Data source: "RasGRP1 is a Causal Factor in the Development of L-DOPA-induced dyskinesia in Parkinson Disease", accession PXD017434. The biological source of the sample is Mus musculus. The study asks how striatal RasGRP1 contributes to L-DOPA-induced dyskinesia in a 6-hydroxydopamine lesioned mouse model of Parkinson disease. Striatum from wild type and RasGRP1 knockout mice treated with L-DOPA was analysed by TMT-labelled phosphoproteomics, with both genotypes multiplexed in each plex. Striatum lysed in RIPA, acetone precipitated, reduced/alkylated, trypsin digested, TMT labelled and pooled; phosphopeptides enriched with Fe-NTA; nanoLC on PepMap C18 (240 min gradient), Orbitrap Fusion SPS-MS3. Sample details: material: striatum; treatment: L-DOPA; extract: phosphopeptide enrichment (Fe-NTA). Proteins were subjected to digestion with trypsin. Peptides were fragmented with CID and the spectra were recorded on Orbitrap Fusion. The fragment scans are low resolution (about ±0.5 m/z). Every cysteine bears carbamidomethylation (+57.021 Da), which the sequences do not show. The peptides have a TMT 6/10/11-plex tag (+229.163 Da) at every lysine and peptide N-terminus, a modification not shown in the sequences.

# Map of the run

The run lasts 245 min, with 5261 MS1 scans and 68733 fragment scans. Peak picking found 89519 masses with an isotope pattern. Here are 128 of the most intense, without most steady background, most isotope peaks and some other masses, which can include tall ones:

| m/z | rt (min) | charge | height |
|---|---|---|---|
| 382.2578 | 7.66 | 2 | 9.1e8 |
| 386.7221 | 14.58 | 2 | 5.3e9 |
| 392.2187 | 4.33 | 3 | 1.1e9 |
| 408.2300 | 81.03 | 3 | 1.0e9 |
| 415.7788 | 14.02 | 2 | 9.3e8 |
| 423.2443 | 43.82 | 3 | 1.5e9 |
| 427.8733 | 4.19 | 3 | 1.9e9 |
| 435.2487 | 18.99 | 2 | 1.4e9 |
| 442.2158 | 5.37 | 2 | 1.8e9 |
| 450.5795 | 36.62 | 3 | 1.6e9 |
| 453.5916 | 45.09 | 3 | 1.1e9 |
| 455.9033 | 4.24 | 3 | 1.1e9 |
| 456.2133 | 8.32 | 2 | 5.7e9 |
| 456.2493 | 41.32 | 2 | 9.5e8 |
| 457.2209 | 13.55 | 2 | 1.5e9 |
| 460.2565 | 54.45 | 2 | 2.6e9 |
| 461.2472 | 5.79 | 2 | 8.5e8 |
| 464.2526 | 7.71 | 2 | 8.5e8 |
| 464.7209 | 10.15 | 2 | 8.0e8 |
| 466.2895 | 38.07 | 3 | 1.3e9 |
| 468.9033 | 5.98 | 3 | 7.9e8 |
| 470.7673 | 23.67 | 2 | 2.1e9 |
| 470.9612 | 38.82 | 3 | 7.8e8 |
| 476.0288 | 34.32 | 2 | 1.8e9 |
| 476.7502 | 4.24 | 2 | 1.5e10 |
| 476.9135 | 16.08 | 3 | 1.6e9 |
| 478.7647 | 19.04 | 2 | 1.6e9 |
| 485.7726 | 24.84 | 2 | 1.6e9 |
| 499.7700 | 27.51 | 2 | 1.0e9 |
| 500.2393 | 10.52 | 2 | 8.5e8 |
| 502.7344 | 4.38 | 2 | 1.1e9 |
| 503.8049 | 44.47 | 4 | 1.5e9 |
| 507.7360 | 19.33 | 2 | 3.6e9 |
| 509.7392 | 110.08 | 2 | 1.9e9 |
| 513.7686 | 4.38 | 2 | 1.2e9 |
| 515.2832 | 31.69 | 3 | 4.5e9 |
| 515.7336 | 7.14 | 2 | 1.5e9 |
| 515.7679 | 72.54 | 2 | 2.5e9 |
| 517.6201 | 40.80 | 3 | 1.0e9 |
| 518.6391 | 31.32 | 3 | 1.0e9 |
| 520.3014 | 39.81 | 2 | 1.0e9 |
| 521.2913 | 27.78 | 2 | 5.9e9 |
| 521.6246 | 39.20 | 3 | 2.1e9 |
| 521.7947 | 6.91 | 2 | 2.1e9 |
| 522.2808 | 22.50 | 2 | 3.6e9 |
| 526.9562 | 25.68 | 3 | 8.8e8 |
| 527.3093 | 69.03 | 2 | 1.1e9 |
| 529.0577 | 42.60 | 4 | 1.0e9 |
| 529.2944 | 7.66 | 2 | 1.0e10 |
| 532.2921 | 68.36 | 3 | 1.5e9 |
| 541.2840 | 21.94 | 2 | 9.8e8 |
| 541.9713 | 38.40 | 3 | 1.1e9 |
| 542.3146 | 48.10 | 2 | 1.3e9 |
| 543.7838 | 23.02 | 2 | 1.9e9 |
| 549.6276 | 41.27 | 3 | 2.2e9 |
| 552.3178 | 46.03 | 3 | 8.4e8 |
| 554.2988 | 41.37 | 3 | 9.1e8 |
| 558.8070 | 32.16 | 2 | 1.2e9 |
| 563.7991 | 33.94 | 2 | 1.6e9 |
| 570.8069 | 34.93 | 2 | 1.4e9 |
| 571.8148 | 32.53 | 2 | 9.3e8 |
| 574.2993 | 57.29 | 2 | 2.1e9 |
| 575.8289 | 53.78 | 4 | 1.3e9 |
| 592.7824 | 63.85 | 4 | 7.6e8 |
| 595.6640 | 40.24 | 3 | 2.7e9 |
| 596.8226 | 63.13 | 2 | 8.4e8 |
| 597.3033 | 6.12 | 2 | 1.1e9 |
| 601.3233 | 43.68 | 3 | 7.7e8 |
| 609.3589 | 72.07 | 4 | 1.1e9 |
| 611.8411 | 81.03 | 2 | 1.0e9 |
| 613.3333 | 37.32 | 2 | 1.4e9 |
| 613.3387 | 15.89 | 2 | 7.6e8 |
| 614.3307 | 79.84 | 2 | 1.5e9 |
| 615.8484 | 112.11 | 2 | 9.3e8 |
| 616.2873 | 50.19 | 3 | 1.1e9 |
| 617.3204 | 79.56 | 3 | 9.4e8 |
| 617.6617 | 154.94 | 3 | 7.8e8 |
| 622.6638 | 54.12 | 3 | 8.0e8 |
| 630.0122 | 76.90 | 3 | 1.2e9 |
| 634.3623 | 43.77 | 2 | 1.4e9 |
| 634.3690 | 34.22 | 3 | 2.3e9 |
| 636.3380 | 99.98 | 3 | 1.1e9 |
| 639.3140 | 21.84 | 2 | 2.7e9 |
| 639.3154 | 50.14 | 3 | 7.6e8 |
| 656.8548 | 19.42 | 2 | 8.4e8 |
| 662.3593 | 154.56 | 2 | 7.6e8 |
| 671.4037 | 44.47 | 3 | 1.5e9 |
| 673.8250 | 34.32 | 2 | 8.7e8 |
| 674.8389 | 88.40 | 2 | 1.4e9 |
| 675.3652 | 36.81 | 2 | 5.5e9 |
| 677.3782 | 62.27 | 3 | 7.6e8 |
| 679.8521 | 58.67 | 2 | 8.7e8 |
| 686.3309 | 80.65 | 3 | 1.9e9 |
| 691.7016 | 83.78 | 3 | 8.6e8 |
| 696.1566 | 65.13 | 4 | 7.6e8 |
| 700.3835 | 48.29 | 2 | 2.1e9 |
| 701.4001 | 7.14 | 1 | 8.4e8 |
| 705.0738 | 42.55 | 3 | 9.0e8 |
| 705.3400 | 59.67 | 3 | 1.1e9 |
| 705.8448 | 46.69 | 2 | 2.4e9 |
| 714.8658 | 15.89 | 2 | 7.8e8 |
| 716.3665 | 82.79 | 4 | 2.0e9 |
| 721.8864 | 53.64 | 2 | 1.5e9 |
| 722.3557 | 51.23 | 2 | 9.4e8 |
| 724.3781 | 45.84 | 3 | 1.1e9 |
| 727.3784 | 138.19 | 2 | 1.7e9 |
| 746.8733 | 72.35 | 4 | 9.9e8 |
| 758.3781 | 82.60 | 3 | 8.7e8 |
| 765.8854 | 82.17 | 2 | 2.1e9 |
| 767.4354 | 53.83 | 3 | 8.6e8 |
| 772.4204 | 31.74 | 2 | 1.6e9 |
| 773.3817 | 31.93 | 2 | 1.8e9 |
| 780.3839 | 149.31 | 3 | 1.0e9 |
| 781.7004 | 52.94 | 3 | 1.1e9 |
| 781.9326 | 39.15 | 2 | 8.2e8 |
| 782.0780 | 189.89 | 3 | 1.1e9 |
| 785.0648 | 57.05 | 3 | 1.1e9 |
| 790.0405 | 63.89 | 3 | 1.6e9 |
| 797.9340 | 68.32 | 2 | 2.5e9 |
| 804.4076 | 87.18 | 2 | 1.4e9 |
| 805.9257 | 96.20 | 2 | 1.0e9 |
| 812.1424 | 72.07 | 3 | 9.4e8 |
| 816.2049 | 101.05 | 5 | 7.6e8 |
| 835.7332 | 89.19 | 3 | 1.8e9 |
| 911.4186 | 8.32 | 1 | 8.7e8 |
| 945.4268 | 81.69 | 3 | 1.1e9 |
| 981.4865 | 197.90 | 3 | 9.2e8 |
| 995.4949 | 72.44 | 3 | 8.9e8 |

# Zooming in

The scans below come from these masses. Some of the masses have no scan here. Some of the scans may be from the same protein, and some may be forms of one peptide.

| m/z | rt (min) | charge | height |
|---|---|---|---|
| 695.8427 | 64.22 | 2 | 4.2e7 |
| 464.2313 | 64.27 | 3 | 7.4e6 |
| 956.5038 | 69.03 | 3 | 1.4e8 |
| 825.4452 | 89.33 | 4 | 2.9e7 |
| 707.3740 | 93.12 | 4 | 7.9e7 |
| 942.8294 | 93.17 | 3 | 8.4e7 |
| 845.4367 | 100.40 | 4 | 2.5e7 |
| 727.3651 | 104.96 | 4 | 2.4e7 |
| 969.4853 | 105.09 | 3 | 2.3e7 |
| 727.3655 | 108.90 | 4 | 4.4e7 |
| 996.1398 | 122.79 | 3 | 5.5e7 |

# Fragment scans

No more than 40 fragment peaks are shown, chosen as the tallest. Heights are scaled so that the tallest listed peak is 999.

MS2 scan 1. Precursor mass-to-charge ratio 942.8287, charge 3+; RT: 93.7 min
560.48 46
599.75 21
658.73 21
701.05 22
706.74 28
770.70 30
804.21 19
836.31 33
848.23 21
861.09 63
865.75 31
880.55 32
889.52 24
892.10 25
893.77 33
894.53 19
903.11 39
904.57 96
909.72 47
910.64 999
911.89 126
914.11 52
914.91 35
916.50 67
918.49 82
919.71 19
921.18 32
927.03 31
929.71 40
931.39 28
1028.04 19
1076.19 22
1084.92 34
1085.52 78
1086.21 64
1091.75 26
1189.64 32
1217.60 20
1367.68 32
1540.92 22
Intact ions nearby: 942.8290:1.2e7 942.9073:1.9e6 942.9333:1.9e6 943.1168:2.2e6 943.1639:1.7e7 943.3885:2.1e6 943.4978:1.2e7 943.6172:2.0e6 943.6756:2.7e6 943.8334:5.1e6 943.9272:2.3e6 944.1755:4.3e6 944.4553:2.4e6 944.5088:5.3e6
Proposed peptide: TESVTSGPLSPEGS[Phospho]PSKSPSK (0.45); alternatively TESVTSGPLSPEGSPSKS[Phospho]PSK (0.25); alternatively TESVTSGPLSPEGSPS[Phospho]KSPSK (0.10); alternatively TESVTSGPLS[Phospho]PEGSPSKSPSK (0.05)
Same sequence; the site is what is uncertain.
Identified fragments under the best match: 560.48: y(3), 903.11: b(16)-H2O(2+), 910.64: precursor-H3PO4(3+)

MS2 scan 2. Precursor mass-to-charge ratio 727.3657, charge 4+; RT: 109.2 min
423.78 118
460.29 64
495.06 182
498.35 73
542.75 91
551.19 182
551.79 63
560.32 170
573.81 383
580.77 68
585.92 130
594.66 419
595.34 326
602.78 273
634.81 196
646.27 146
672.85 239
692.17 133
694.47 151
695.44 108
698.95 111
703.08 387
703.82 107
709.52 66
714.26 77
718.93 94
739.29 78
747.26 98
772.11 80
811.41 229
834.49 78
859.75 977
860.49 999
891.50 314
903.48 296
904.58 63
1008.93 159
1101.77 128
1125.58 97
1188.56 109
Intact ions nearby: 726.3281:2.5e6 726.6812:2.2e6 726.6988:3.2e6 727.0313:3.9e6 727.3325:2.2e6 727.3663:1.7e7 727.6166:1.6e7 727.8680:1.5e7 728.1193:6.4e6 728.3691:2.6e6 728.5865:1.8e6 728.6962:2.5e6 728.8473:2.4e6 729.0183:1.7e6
Proposed peptide: TESVTSGPLSPEGS[Phospho]PSKS[Phospho]PSK (0.75); alternatively TESVTSGPLS[Phospho]PEGS[Phospho]PSKSPSK (0.10)
Same sequence; the site is what is uncertain.
Identified fragments under the best match: 460.29: b(2), 542.75: y(5)(2+), 560.32: y(3), 573.81: y(11)(3+), 585.92: b(10)-H2O(2+) or y(7)-H3PO4(2+), 594.66: b(10)(2+), 602.78: y(12)(3+), 646.27: b(4), 672.85: y(14)(3+), 698.95: b(12)-H2O(2+), 703.08: precursor-H3PO4(4+), 747.26: b(5), 834.49: b(6), 859.75: y(11)(2+) or y(20)(3+), 891.50: b(7), 903.48: y(12)(2+), 1008.93: y(14)(2+), 1101.77: b(9), 1188.56: b(10)

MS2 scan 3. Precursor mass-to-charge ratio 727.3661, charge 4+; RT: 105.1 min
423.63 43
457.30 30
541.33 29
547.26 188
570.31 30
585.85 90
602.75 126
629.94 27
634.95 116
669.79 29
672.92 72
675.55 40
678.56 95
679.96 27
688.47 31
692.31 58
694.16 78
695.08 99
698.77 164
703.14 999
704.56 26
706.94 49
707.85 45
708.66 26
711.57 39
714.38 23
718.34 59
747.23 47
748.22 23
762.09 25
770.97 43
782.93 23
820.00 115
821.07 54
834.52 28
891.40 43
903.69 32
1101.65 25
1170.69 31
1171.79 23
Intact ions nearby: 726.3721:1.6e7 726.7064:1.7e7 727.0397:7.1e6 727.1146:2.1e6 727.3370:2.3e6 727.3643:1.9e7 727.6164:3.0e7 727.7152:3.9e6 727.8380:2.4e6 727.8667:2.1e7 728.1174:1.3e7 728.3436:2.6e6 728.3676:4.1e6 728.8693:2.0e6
Proposed peptide: TESVTSGPLS[Phospho]PEGS[Phospho]PSKSPSK (0.30); alternatively TESVTSGPLS[Phospho]PEGSPSKS[Phospho]PSK (0.20); alternatively TESVTSGPLSPEGS[Phospho]PSKS[Phospho]PSK (0.15); alternatively TESVTSGPLS[Phospho]PEGSPSKSPS[Phospho]K (0.05)
Same sequence; the site is what is uncertain.
Identified fragments under the best match: 547.26: b(3), 585.85: b(10)-H3PO4(2+), 602.75: y(12)(3+), 634.95: b(10)(2+), 678.56: y(8)(2+), 698.77: b(12)-H3PO4(2+), 703.14: precursor-H3PO4(4+), 706.94: y(9)(2+), 747.23: b(5), 748.22: b(5) M+1, 770.97: y(11)-H3PO4(2+), 820.00: y(11)(2+), 834.52: b(6), 891.40: b(7), 1101.65: b(9)

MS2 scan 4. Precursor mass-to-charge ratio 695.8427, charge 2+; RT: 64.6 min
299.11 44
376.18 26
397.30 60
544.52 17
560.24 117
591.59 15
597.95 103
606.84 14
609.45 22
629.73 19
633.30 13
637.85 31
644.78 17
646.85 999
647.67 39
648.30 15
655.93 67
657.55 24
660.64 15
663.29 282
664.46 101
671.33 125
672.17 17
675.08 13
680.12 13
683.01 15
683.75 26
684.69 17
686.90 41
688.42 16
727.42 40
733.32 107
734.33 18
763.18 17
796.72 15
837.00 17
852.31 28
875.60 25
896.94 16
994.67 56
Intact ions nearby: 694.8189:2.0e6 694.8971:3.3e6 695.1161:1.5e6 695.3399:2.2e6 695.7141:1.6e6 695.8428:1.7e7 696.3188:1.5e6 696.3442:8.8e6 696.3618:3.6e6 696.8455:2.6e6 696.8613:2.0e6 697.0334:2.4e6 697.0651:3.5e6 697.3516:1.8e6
Proposed peptide: S[Phospho]PAVS[Phospho]PSK (0.98)
Identified fragments: 376.18: y(1), 397.30: b(1), 560.24: y(3), 646.85: precursor-H3PO4(2+), 686.90: precursor-H2O(2+), 727.42: y(4), 733.32: b(5)-H3PO4, 734.33: b(5)-H3PO4 M+1, 994.67: y(7)

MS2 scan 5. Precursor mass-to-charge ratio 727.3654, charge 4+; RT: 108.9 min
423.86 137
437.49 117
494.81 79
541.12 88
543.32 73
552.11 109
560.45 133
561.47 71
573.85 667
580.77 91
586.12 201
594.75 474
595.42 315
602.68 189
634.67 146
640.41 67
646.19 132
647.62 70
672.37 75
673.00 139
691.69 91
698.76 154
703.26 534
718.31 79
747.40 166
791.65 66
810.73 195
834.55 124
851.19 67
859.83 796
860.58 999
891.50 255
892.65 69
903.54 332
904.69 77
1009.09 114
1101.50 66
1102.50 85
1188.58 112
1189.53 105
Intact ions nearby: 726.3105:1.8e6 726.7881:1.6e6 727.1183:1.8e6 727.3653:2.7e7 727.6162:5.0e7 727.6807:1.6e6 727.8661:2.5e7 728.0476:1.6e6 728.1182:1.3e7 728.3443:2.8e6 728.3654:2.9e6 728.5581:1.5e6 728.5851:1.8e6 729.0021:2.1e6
Proposed peptide: TESVTSGPLS[Phospho]PEGS[Phospho]PSKSPSK (0.40); alternatively TESVTSGPLSPEGS[Phospho]PSKS[Phospho]PSK (0.30); alternatively TESVTSGPLSPEGS[Phospho]PS[Phospho]KSPSK (0.15); alternatively TESVTSGPLSPEGS[Phospho]PSKSPS[Phospho]K (0.05)
Same sequence; the site is what is uncertain.
Identified fragments under the best match: 494.81: b(8)(2+), 543.32: y(3)-NH3, 560.45: y(3), 586.12: b(10)-H3PO4(2+), 594.75: y(7)(2+), 646.19: b(4), 647.62: y(4), 673.00: y(14)(3+), 691.69: y(15)(3+), 698.76: b(12)-H3PO4(2+), 703.26: precursor-H3PO4(4+), 747.40: b(5), 834.55: b(6), 891.50: b(7), 892.65: b(7) M+1, 903.54: y(12)(2+), 1101.50: b(9), 1188.58: y(7), 1189.53: y(7) M+1

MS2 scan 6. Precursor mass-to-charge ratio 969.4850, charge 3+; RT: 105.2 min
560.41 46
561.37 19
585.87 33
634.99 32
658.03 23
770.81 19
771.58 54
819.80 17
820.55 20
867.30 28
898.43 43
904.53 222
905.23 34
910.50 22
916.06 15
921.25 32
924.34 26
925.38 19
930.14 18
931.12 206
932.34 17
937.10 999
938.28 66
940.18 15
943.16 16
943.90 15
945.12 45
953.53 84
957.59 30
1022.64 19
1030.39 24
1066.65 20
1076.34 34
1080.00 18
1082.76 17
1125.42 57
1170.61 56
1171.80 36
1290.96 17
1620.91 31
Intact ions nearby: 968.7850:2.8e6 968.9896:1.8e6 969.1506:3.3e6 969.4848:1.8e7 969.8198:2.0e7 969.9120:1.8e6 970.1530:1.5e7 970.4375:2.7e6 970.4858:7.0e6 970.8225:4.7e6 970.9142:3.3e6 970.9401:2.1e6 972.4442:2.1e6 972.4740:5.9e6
Proposed peptide: TESVTSGPLS[Phospho]PEGSPSKS[Phospho]PSK (0.15); alternatively TES[Phospho]VTSGPLSPEGSPSKS[Phospho]PSK (0.10); alternatively TES[Phospho]VTSGPLSPEGS[Phospho]PSKSPSK (0.10); alternatively TESVTSGPLS[Phospho]PEGS[Phospho]PSKSPSK (0.10)
Same sequence; the site is what is uncertain.
Identified fragments under the best match: 560.41: y(3), 561.37: y(3) M+1, 658.03: y(9)-H3PO4(2+), 937.10: precursor-H3PO4(3+), 1125.42: b(18)-H3PO4(2+)

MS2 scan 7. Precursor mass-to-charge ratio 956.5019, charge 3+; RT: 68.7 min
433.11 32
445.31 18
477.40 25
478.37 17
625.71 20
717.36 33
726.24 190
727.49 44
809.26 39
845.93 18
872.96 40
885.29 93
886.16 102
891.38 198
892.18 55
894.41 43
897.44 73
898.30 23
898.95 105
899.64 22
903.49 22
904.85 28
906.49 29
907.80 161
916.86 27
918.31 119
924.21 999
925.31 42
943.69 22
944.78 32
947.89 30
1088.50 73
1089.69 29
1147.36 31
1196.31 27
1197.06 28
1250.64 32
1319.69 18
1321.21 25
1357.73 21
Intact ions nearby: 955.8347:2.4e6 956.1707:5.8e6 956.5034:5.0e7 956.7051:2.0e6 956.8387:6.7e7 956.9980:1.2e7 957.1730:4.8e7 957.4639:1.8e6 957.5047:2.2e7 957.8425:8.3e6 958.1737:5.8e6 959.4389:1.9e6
Proposed peptide: AGTKS[Phospho]PAVS[Phospho]PSKTSEDTK (0.55); alternatively AGT[Phospho]KSPAVS[Phospho]PSKTSEDTK (0.10); alternatively AGTKS[Phospho]PAVSPSKTS[Phospho]EDTK (0.10)
Same sequence; the site is what is uncertain.
Identified fragments under the best match: 477.40: y(2), 726.24: y(9)(2+), 885.29: y(12)-H2O(2+) or b(5)-H3PO4, 891.38: y(6)-H2O, 892.18: y(6)-H2O M+1, 924.21: precursor-H3PO4(3+), 1147.36: b(16)-H3PO4(2+), 1250.64: b(8), 1319.69: b(9)-H3PO4

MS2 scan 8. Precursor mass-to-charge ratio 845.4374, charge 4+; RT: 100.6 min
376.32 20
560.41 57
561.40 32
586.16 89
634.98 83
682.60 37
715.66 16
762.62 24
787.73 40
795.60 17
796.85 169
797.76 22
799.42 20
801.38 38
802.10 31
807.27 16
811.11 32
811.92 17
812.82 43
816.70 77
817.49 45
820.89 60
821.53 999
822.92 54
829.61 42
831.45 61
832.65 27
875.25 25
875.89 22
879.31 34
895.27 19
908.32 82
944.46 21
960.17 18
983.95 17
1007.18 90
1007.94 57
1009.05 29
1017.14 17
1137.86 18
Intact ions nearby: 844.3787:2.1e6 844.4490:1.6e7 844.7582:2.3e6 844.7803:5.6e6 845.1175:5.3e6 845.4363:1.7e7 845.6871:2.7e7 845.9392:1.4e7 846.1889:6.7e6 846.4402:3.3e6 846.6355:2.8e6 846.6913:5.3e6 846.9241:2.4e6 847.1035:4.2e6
Proposed peptide: DKTESVTSGPLSPEGS[Phospho]PSKS[Phospho]PSK (0.45); alternatively DKTESVTSGPLS[Phospho]PEGSPSKS[Phospho]PSK (0.25); alternatively DKTESVTSGPLSPEGS[Phospho]PS[Phospho]KSPSK (0.10)
Same sequence; the site is what is uncertain.
Identified fragments under the best match: 376.32: y(1), 560.41: y(3), 586.16: y(7)-H3PO4(2+) or y(6)(2+), 634.98: y(7)(2+), 682.60: b(9)(2+), 762.62: y(10)-H3PO4(2+), 1007.18: b(16)-H3PO4(2+)

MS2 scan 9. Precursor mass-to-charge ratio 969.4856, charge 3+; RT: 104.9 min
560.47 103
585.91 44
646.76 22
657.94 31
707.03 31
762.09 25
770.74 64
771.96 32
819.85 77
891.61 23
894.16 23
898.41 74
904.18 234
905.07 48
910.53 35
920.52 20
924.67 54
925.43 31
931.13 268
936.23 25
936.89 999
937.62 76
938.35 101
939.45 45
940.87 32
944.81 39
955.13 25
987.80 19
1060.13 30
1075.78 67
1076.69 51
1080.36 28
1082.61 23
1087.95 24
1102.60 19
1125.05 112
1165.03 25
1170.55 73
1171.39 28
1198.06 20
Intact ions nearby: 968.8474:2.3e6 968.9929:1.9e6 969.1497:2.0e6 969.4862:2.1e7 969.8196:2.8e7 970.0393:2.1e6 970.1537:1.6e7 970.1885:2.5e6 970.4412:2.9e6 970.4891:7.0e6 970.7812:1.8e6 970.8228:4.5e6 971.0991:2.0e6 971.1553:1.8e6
Proposed peptide: TESVTSGPLS[Phospho]PEGS[Phospho]PSKSPSK (0.40); alternatively TESVTSGPLS[Phospho]PEGSPSKS[Phospho]PSK (0.35); alternatively TESVTSGPLS[Phospho]PEGSPS[Phospho]KSPSK (0.05)
Same sequence; the site is what is uncertain.
Identified fragments under the best match: 560.47: y(3), 657.94: y(9)-H3PO4(2+), 891.61: b(7), 936.89: precursor-H3PO4(3+), 1125.05: b(18)-H3PO4(2+)

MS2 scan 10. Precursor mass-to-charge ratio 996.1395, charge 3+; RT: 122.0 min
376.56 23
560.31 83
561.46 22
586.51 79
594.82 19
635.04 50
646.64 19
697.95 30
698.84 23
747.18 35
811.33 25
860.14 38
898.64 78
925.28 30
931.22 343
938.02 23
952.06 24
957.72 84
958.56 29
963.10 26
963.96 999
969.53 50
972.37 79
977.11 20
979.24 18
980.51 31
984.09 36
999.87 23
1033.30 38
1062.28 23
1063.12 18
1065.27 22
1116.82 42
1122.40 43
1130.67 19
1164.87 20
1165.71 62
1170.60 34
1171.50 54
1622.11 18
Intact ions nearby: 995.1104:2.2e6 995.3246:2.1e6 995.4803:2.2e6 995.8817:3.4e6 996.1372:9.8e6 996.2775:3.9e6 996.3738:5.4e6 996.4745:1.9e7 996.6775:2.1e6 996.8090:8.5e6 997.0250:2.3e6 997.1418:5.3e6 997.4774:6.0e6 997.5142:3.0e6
Proposed peptide: TESVTSGPLS[Phospho]PEGS[Phospho]PSKS[Phospho]PSK (0.55); alternatively TESVTS[Phospho]GPLSPEGS[Phospho]PSKS[Phospho]PSK (0.15); alternatively TESVTSGPLS[Phospho]PEGS[Phospho]PS[Phospho]KSPSK (0.05)
Same sequence; the site is what is uncertain.
Identified fragments under the best match: 560.31: y(3), 561.46: y(3) M+1, 697.95: y(9)-H3PO4(2+), 952.06: b(16)(2+), 963.96: precursor-H3PO4(3+), 1164.87: b(18)-H3PO4(2+)

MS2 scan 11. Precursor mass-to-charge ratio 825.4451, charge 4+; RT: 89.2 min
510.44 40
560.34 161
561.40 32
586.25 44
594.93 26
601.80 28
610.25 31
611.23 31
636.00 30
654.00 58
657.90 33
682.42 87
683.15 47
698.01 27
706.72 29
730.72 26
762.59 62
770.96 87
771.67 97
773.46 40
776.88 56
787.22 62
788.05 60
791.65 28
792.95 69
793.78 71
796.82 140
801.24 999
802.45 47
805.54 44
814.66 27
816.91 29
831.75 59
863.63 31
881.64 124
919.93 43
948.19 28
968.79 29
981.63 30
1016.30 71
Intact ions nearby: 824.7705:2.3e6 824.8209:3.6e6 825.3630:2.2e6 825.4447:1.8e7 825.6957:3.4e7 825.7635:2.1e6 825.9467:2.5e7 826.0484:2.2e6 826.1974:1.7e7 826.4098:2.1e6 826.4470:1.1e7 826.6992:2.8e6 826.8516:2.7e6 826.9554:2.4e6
Proposed peptide: DKTESVTSGPLSPEGSPSKS[Phospho]PSK (0.45); alternatively DKTESVTSGPLSPEGS[Phospho]PSKSPSK (0.45); alternatively DKTESVTSGPLSPEGSPS[Phospho]KSPSK (0.10)
Same sequence; the site is what is uncertain.
Identified fragments under the best match: 560.34: y(3), 561.40: y(3) M+1, 682.42: b(9)(2+), 770.96: y(11)-H3PO4(2+), 771.67: y(10)(2+), 801.24: precursor-H3PO4(4+), 863.63: y(12)(2+)

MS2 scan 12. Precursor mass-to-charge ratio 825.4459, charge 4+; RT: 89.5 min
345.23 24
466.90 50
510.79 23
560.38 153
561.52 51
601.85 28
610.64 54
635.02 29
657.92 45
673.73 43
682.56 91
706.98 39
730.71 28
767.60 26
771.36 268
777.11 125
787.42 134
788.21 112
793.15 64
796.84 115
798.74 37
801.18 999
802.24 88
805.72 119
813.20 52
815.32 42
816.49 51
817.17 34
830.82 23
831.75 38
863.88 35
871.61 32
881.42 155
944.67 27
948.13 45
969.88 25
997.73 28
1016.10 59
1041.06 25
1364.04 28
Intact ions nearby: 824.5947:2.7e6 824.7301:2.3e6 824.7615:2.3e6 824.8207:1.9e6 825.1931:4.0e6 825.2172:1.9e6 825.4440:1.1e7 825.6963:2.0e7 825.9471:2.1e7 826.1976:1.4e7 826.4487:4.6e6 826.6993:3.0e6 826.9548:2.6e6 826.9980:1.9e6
Proposed peptide: DKTESVTSGPLSPEGSPSKS[Phospho]PSK (0.75); alternatively DKTESVTSGPLSPEGSPS[Phospho]KSPSK (0.15); alternatively DKTESVTSGPLSPEGS[Phospho]PSKSPSK (0.05)
Same sequence; the site is what is uncertain.
Identified fragments under the best match: 345.23: b(1), 466.90: b(4)(2+), 560.38: y(3), 561.52: y(3) M+1, 610.64: b(7)(2+), 635.02: y(7)(2+), 657.92: y(9)-H3PO4(2+), 682.56: b(9)(2+), 706.98: y(9)(2+), 771.36: y(10)(2+) or y(11)-H3PO4(2+), 787.42: b(11)(2+), 801.18: precursor-H3PO4(4+), 881.42: b(20)-H3PO4(3+), 948.13: y(15)-H3PO4(2+), 1016.10: b(16)(2+)

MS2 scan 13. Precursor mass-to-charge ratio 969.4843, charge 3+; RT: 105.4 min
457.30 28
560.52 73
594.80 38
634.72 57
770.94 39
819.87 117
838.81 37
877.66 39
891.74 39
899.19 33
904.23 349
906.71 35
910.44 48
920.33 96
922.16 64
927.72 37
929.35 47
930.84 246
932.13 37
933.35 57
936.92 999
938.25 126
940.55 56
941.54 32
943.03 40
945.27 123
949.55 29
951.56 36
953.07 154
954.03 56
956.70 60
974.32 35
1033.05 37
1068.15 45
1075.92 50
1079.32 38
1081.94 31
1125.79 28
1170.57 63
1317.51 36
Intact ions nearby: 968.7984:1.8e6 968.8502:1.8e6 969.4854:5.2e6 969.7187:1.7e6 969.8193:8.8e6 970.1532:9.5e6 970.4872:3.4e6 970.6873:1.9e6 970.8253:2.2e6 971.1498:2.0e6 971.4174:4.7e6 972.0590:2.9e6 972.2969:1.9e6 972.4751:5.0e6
Proposed peptide: TESVTSGPLS[Phospho]PEGS[Phospho]PSKSPSK (0.30); alternatively TESVTSGPLSPEGS[Phospho]PSKS[Phospho]PSK (0.15); alternatively TESVTSGPLS[Phospho]PEGSPSKS[Phospho]PSK (0.10); alternatively TESVTS[Phospho]GPLSPEGS[Phospho]PSKSPSK (0.05)
Same sequence; the site is what is uncertain.
Identified fragments under the best match: 560.52: y(3), 770.94: y(11)-H3PO4(2+), 819.87: y(11)(2+), 936.92: precursor-H3PO4(3+), 943.03: b(16)-H2O(2+), 1170.57: b(10)-H3PO4

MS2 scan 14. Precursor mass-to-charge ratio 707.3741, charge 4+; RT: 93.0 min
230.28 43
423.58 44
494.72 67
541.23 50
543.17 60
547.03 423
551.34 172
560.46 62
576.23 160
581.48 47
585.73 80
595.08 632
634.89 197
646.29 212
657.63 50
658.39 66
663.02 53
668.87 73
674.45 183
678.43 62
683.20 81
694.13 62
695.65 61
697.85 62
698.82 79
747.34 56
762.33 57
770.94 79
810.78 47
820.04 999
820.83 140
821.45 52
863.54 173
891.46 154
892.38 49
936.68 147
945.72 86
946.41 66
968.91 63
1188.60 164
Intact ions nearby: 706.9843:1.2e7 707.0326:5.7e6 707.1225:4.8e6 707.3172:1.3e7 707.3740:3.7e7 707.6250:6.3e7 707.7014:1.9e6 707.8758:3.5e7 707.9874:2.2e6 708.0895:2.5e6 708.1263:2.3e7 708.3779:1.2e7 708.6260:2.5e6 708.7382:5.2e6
Proposed peptide: TESVTSGPLSPEGSPSKS[Phospho]PSK (0.65); alternatively TESVTSGPLS[Phospho]PEGSPSKSPSK (0.15); alternatively TESVTSGPLSPEGSPS[Phospho]KSPSK (0.10); alternatively TESVTSGPLSPEGSPSKSPS[Phospho]K (0.05)
Same sequence; the site is what is uncertain.
Identified fragments under the best match: 547.03: y(11)(3+) or b(3), 551.34: b(9)(2+), 560.46: y(3), 576.23: y(12)(3+), 585.73: b(10)-H2O(2+) or y(7)-H3PO4(2+), 595.08: b(10)(2+), 646.29: b(4), 678.43: y(8)(2+), 683.20: precursor-H3PO4(4+), 694.13: y(16)(3+), 698.82: b(12)-H2O(2+), 747.34: b(5), 762.33: y(10)-H2O(2+), 820.04: y(11)(2+), 891.46: b(7), 892.38: b(7) M+1, 1188.60: b(10)

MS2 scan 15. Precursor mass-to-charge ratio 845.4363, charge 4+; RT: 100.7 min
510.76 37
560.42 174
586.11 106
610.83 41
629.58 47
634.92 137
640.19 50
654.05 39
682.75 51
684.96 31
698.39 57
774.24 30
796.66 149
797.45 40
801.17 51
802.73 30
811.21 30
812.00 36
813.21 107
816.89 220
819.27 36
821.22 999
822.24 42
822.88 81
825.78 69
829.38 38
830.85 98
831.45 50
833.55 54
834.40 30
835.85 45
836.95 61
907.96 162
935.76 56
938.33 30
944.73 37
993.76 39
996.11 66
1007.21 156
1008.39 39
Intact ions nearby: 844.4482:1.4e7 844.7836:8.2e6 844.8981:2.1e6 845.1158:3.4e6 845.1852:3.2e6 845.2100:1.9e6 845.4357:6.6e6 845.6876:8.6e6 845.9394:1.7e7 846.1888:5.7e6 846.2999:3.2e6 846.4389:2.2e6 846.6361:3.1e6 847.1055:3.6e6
Proposed peptide: DKTESVTSGPLSPEGS[Phospho]PSKS[Phospho]PSK (0.50); alternatively DKTESVTSGPLS[Phospho]PEGSPSKS[Phospho]PSK (0.20); alternatively DKTESVTSGPLSPEGS[Phospho]PS[Phospho]KSPSK (0.05)
Same sequence; the site is what is uncertain.
Identified fragments under the best match: 560.42: y(3), 821.22: precursor-H3PO4(4+), 830.85: b(12)(2+), 907.96: b(20)-H3PO4(3+), 1007.21: b(16)-H3PO4(2+)

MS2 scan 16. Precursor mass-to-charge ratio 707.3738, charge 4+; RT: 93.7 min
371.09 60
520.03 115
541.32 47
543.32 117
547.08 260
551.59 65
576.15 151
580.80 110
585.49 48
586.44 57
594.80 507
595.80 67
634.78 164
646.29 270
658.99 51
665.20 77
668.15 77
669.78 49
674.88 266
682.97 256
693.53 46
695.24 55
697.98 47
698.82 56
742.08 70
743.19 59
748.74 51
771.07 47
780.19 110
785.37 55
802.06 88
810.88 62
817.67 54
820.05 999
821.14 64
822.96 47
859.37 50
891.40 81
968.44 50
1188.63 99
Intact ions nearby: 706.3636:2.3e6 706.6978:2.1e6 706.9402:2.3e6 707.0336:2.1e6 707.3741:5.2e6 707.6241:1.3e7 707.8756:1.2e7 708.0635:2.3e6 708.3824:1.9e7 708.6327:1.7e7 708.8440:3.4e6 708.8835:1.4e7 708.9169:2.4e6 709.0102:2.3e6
Proposed peptide: TESVTSGPLS[Phospho]PEGSPSKSPSK (0.35); alternatively TESVTSGPLSPEGSPSKS[Phospho]PSK (0.30); alternatively TESVTSGPLSPEGSPSKSPS[Phospho]K (0.15); alternatively TESVTSGPLSPEGSPS[Phospho]KSPSK (0.05)
Same sequence; the site is what is uncertain.
Identified fragments under the best match: 543.32: y(3)-NH3 or y(12)-H3PO4(3+), 547.08: b(3), 576.15: y(12)(3+), 594.80: y(7)(2+), 634.78: b(10)(2+) or b(11)-H3PO4(2+), 646.29: b(4), 682.97: precursor-H3PO4(4+), 698.82: b(12)-H3PO4(2+), 780.19: y(11)(2+), 810.88: b(14)-H2O(2+), 820.05: b(14)(2+), 859.37: b(15)-H2O(2+), 891.40: b(7), 968.44: y(14)(2+), 1188.63: y(7)

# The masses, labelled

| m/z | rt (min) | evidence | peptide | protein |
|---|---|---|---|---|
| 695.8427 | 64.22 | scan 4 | S[Phospho]PAVS[Phospho]PSK | Add2 |
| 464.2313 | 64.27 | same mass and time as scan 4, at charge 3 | S[Phospho]PAVS[Phospho]PSK | Add2 |
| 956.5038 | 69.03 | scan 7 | AGTKS[Phospho]PAVS[Phospho]PSKTSEDTK (uncertain) | Add2, if the peptide is right |
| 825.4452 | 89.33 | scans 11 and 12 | DKTESVTSGPLSPEGSPSKS[Phospho]PSK (site uncertain) | Add2 |
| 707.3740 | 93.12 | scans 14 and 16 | TESVTSGPLSPEGSPSKS[Phospho]PSK (site uncertain) | Add2 |
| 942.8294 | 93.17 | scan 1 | TESVTSGPLSPEGS[Phospho]PSKSPSK (site uncertain) | Add2 |
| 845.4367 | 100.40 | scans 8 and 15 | DKTESVTSGPLSPEGS[Phospho]PSKS[Phospho]PSK (only a guess) | Add2, if the peptide is right |
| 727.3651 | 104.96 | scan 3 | TESVTSGPLS[Phospho]PEGS[Phospho]PSKSPSK (only a guess) | Add2, if the peptide is right |
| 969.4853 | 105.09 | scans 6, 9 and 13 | TESVTSGPLS[Phospho]PEGS[Phospho]PSKSPSK (site uncertain) | Add2 |
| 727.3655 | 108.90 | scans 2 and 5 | TESVTSGPLSPEGS[Phospho]PSKS[Phospho]PSK (site uncertain) | Add2 |
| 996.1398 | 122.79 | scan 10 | TESVTSGPLS[Phospho]PEGS[Phospho]PSKS[Phospho]PSK (uncertain) | Add2, if the peptide is right |

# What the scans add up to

- Scans 1, 2, 4, 5, 9, 11, 12, 14 and 16: 3 peptides of Beta-adducin (Add2, Q9QYB8). These scans cover residues 614-621 and 681-703 of its 725 residues. Scans 3, 6, 7, 8, 10, 13 and 15 may belong here too.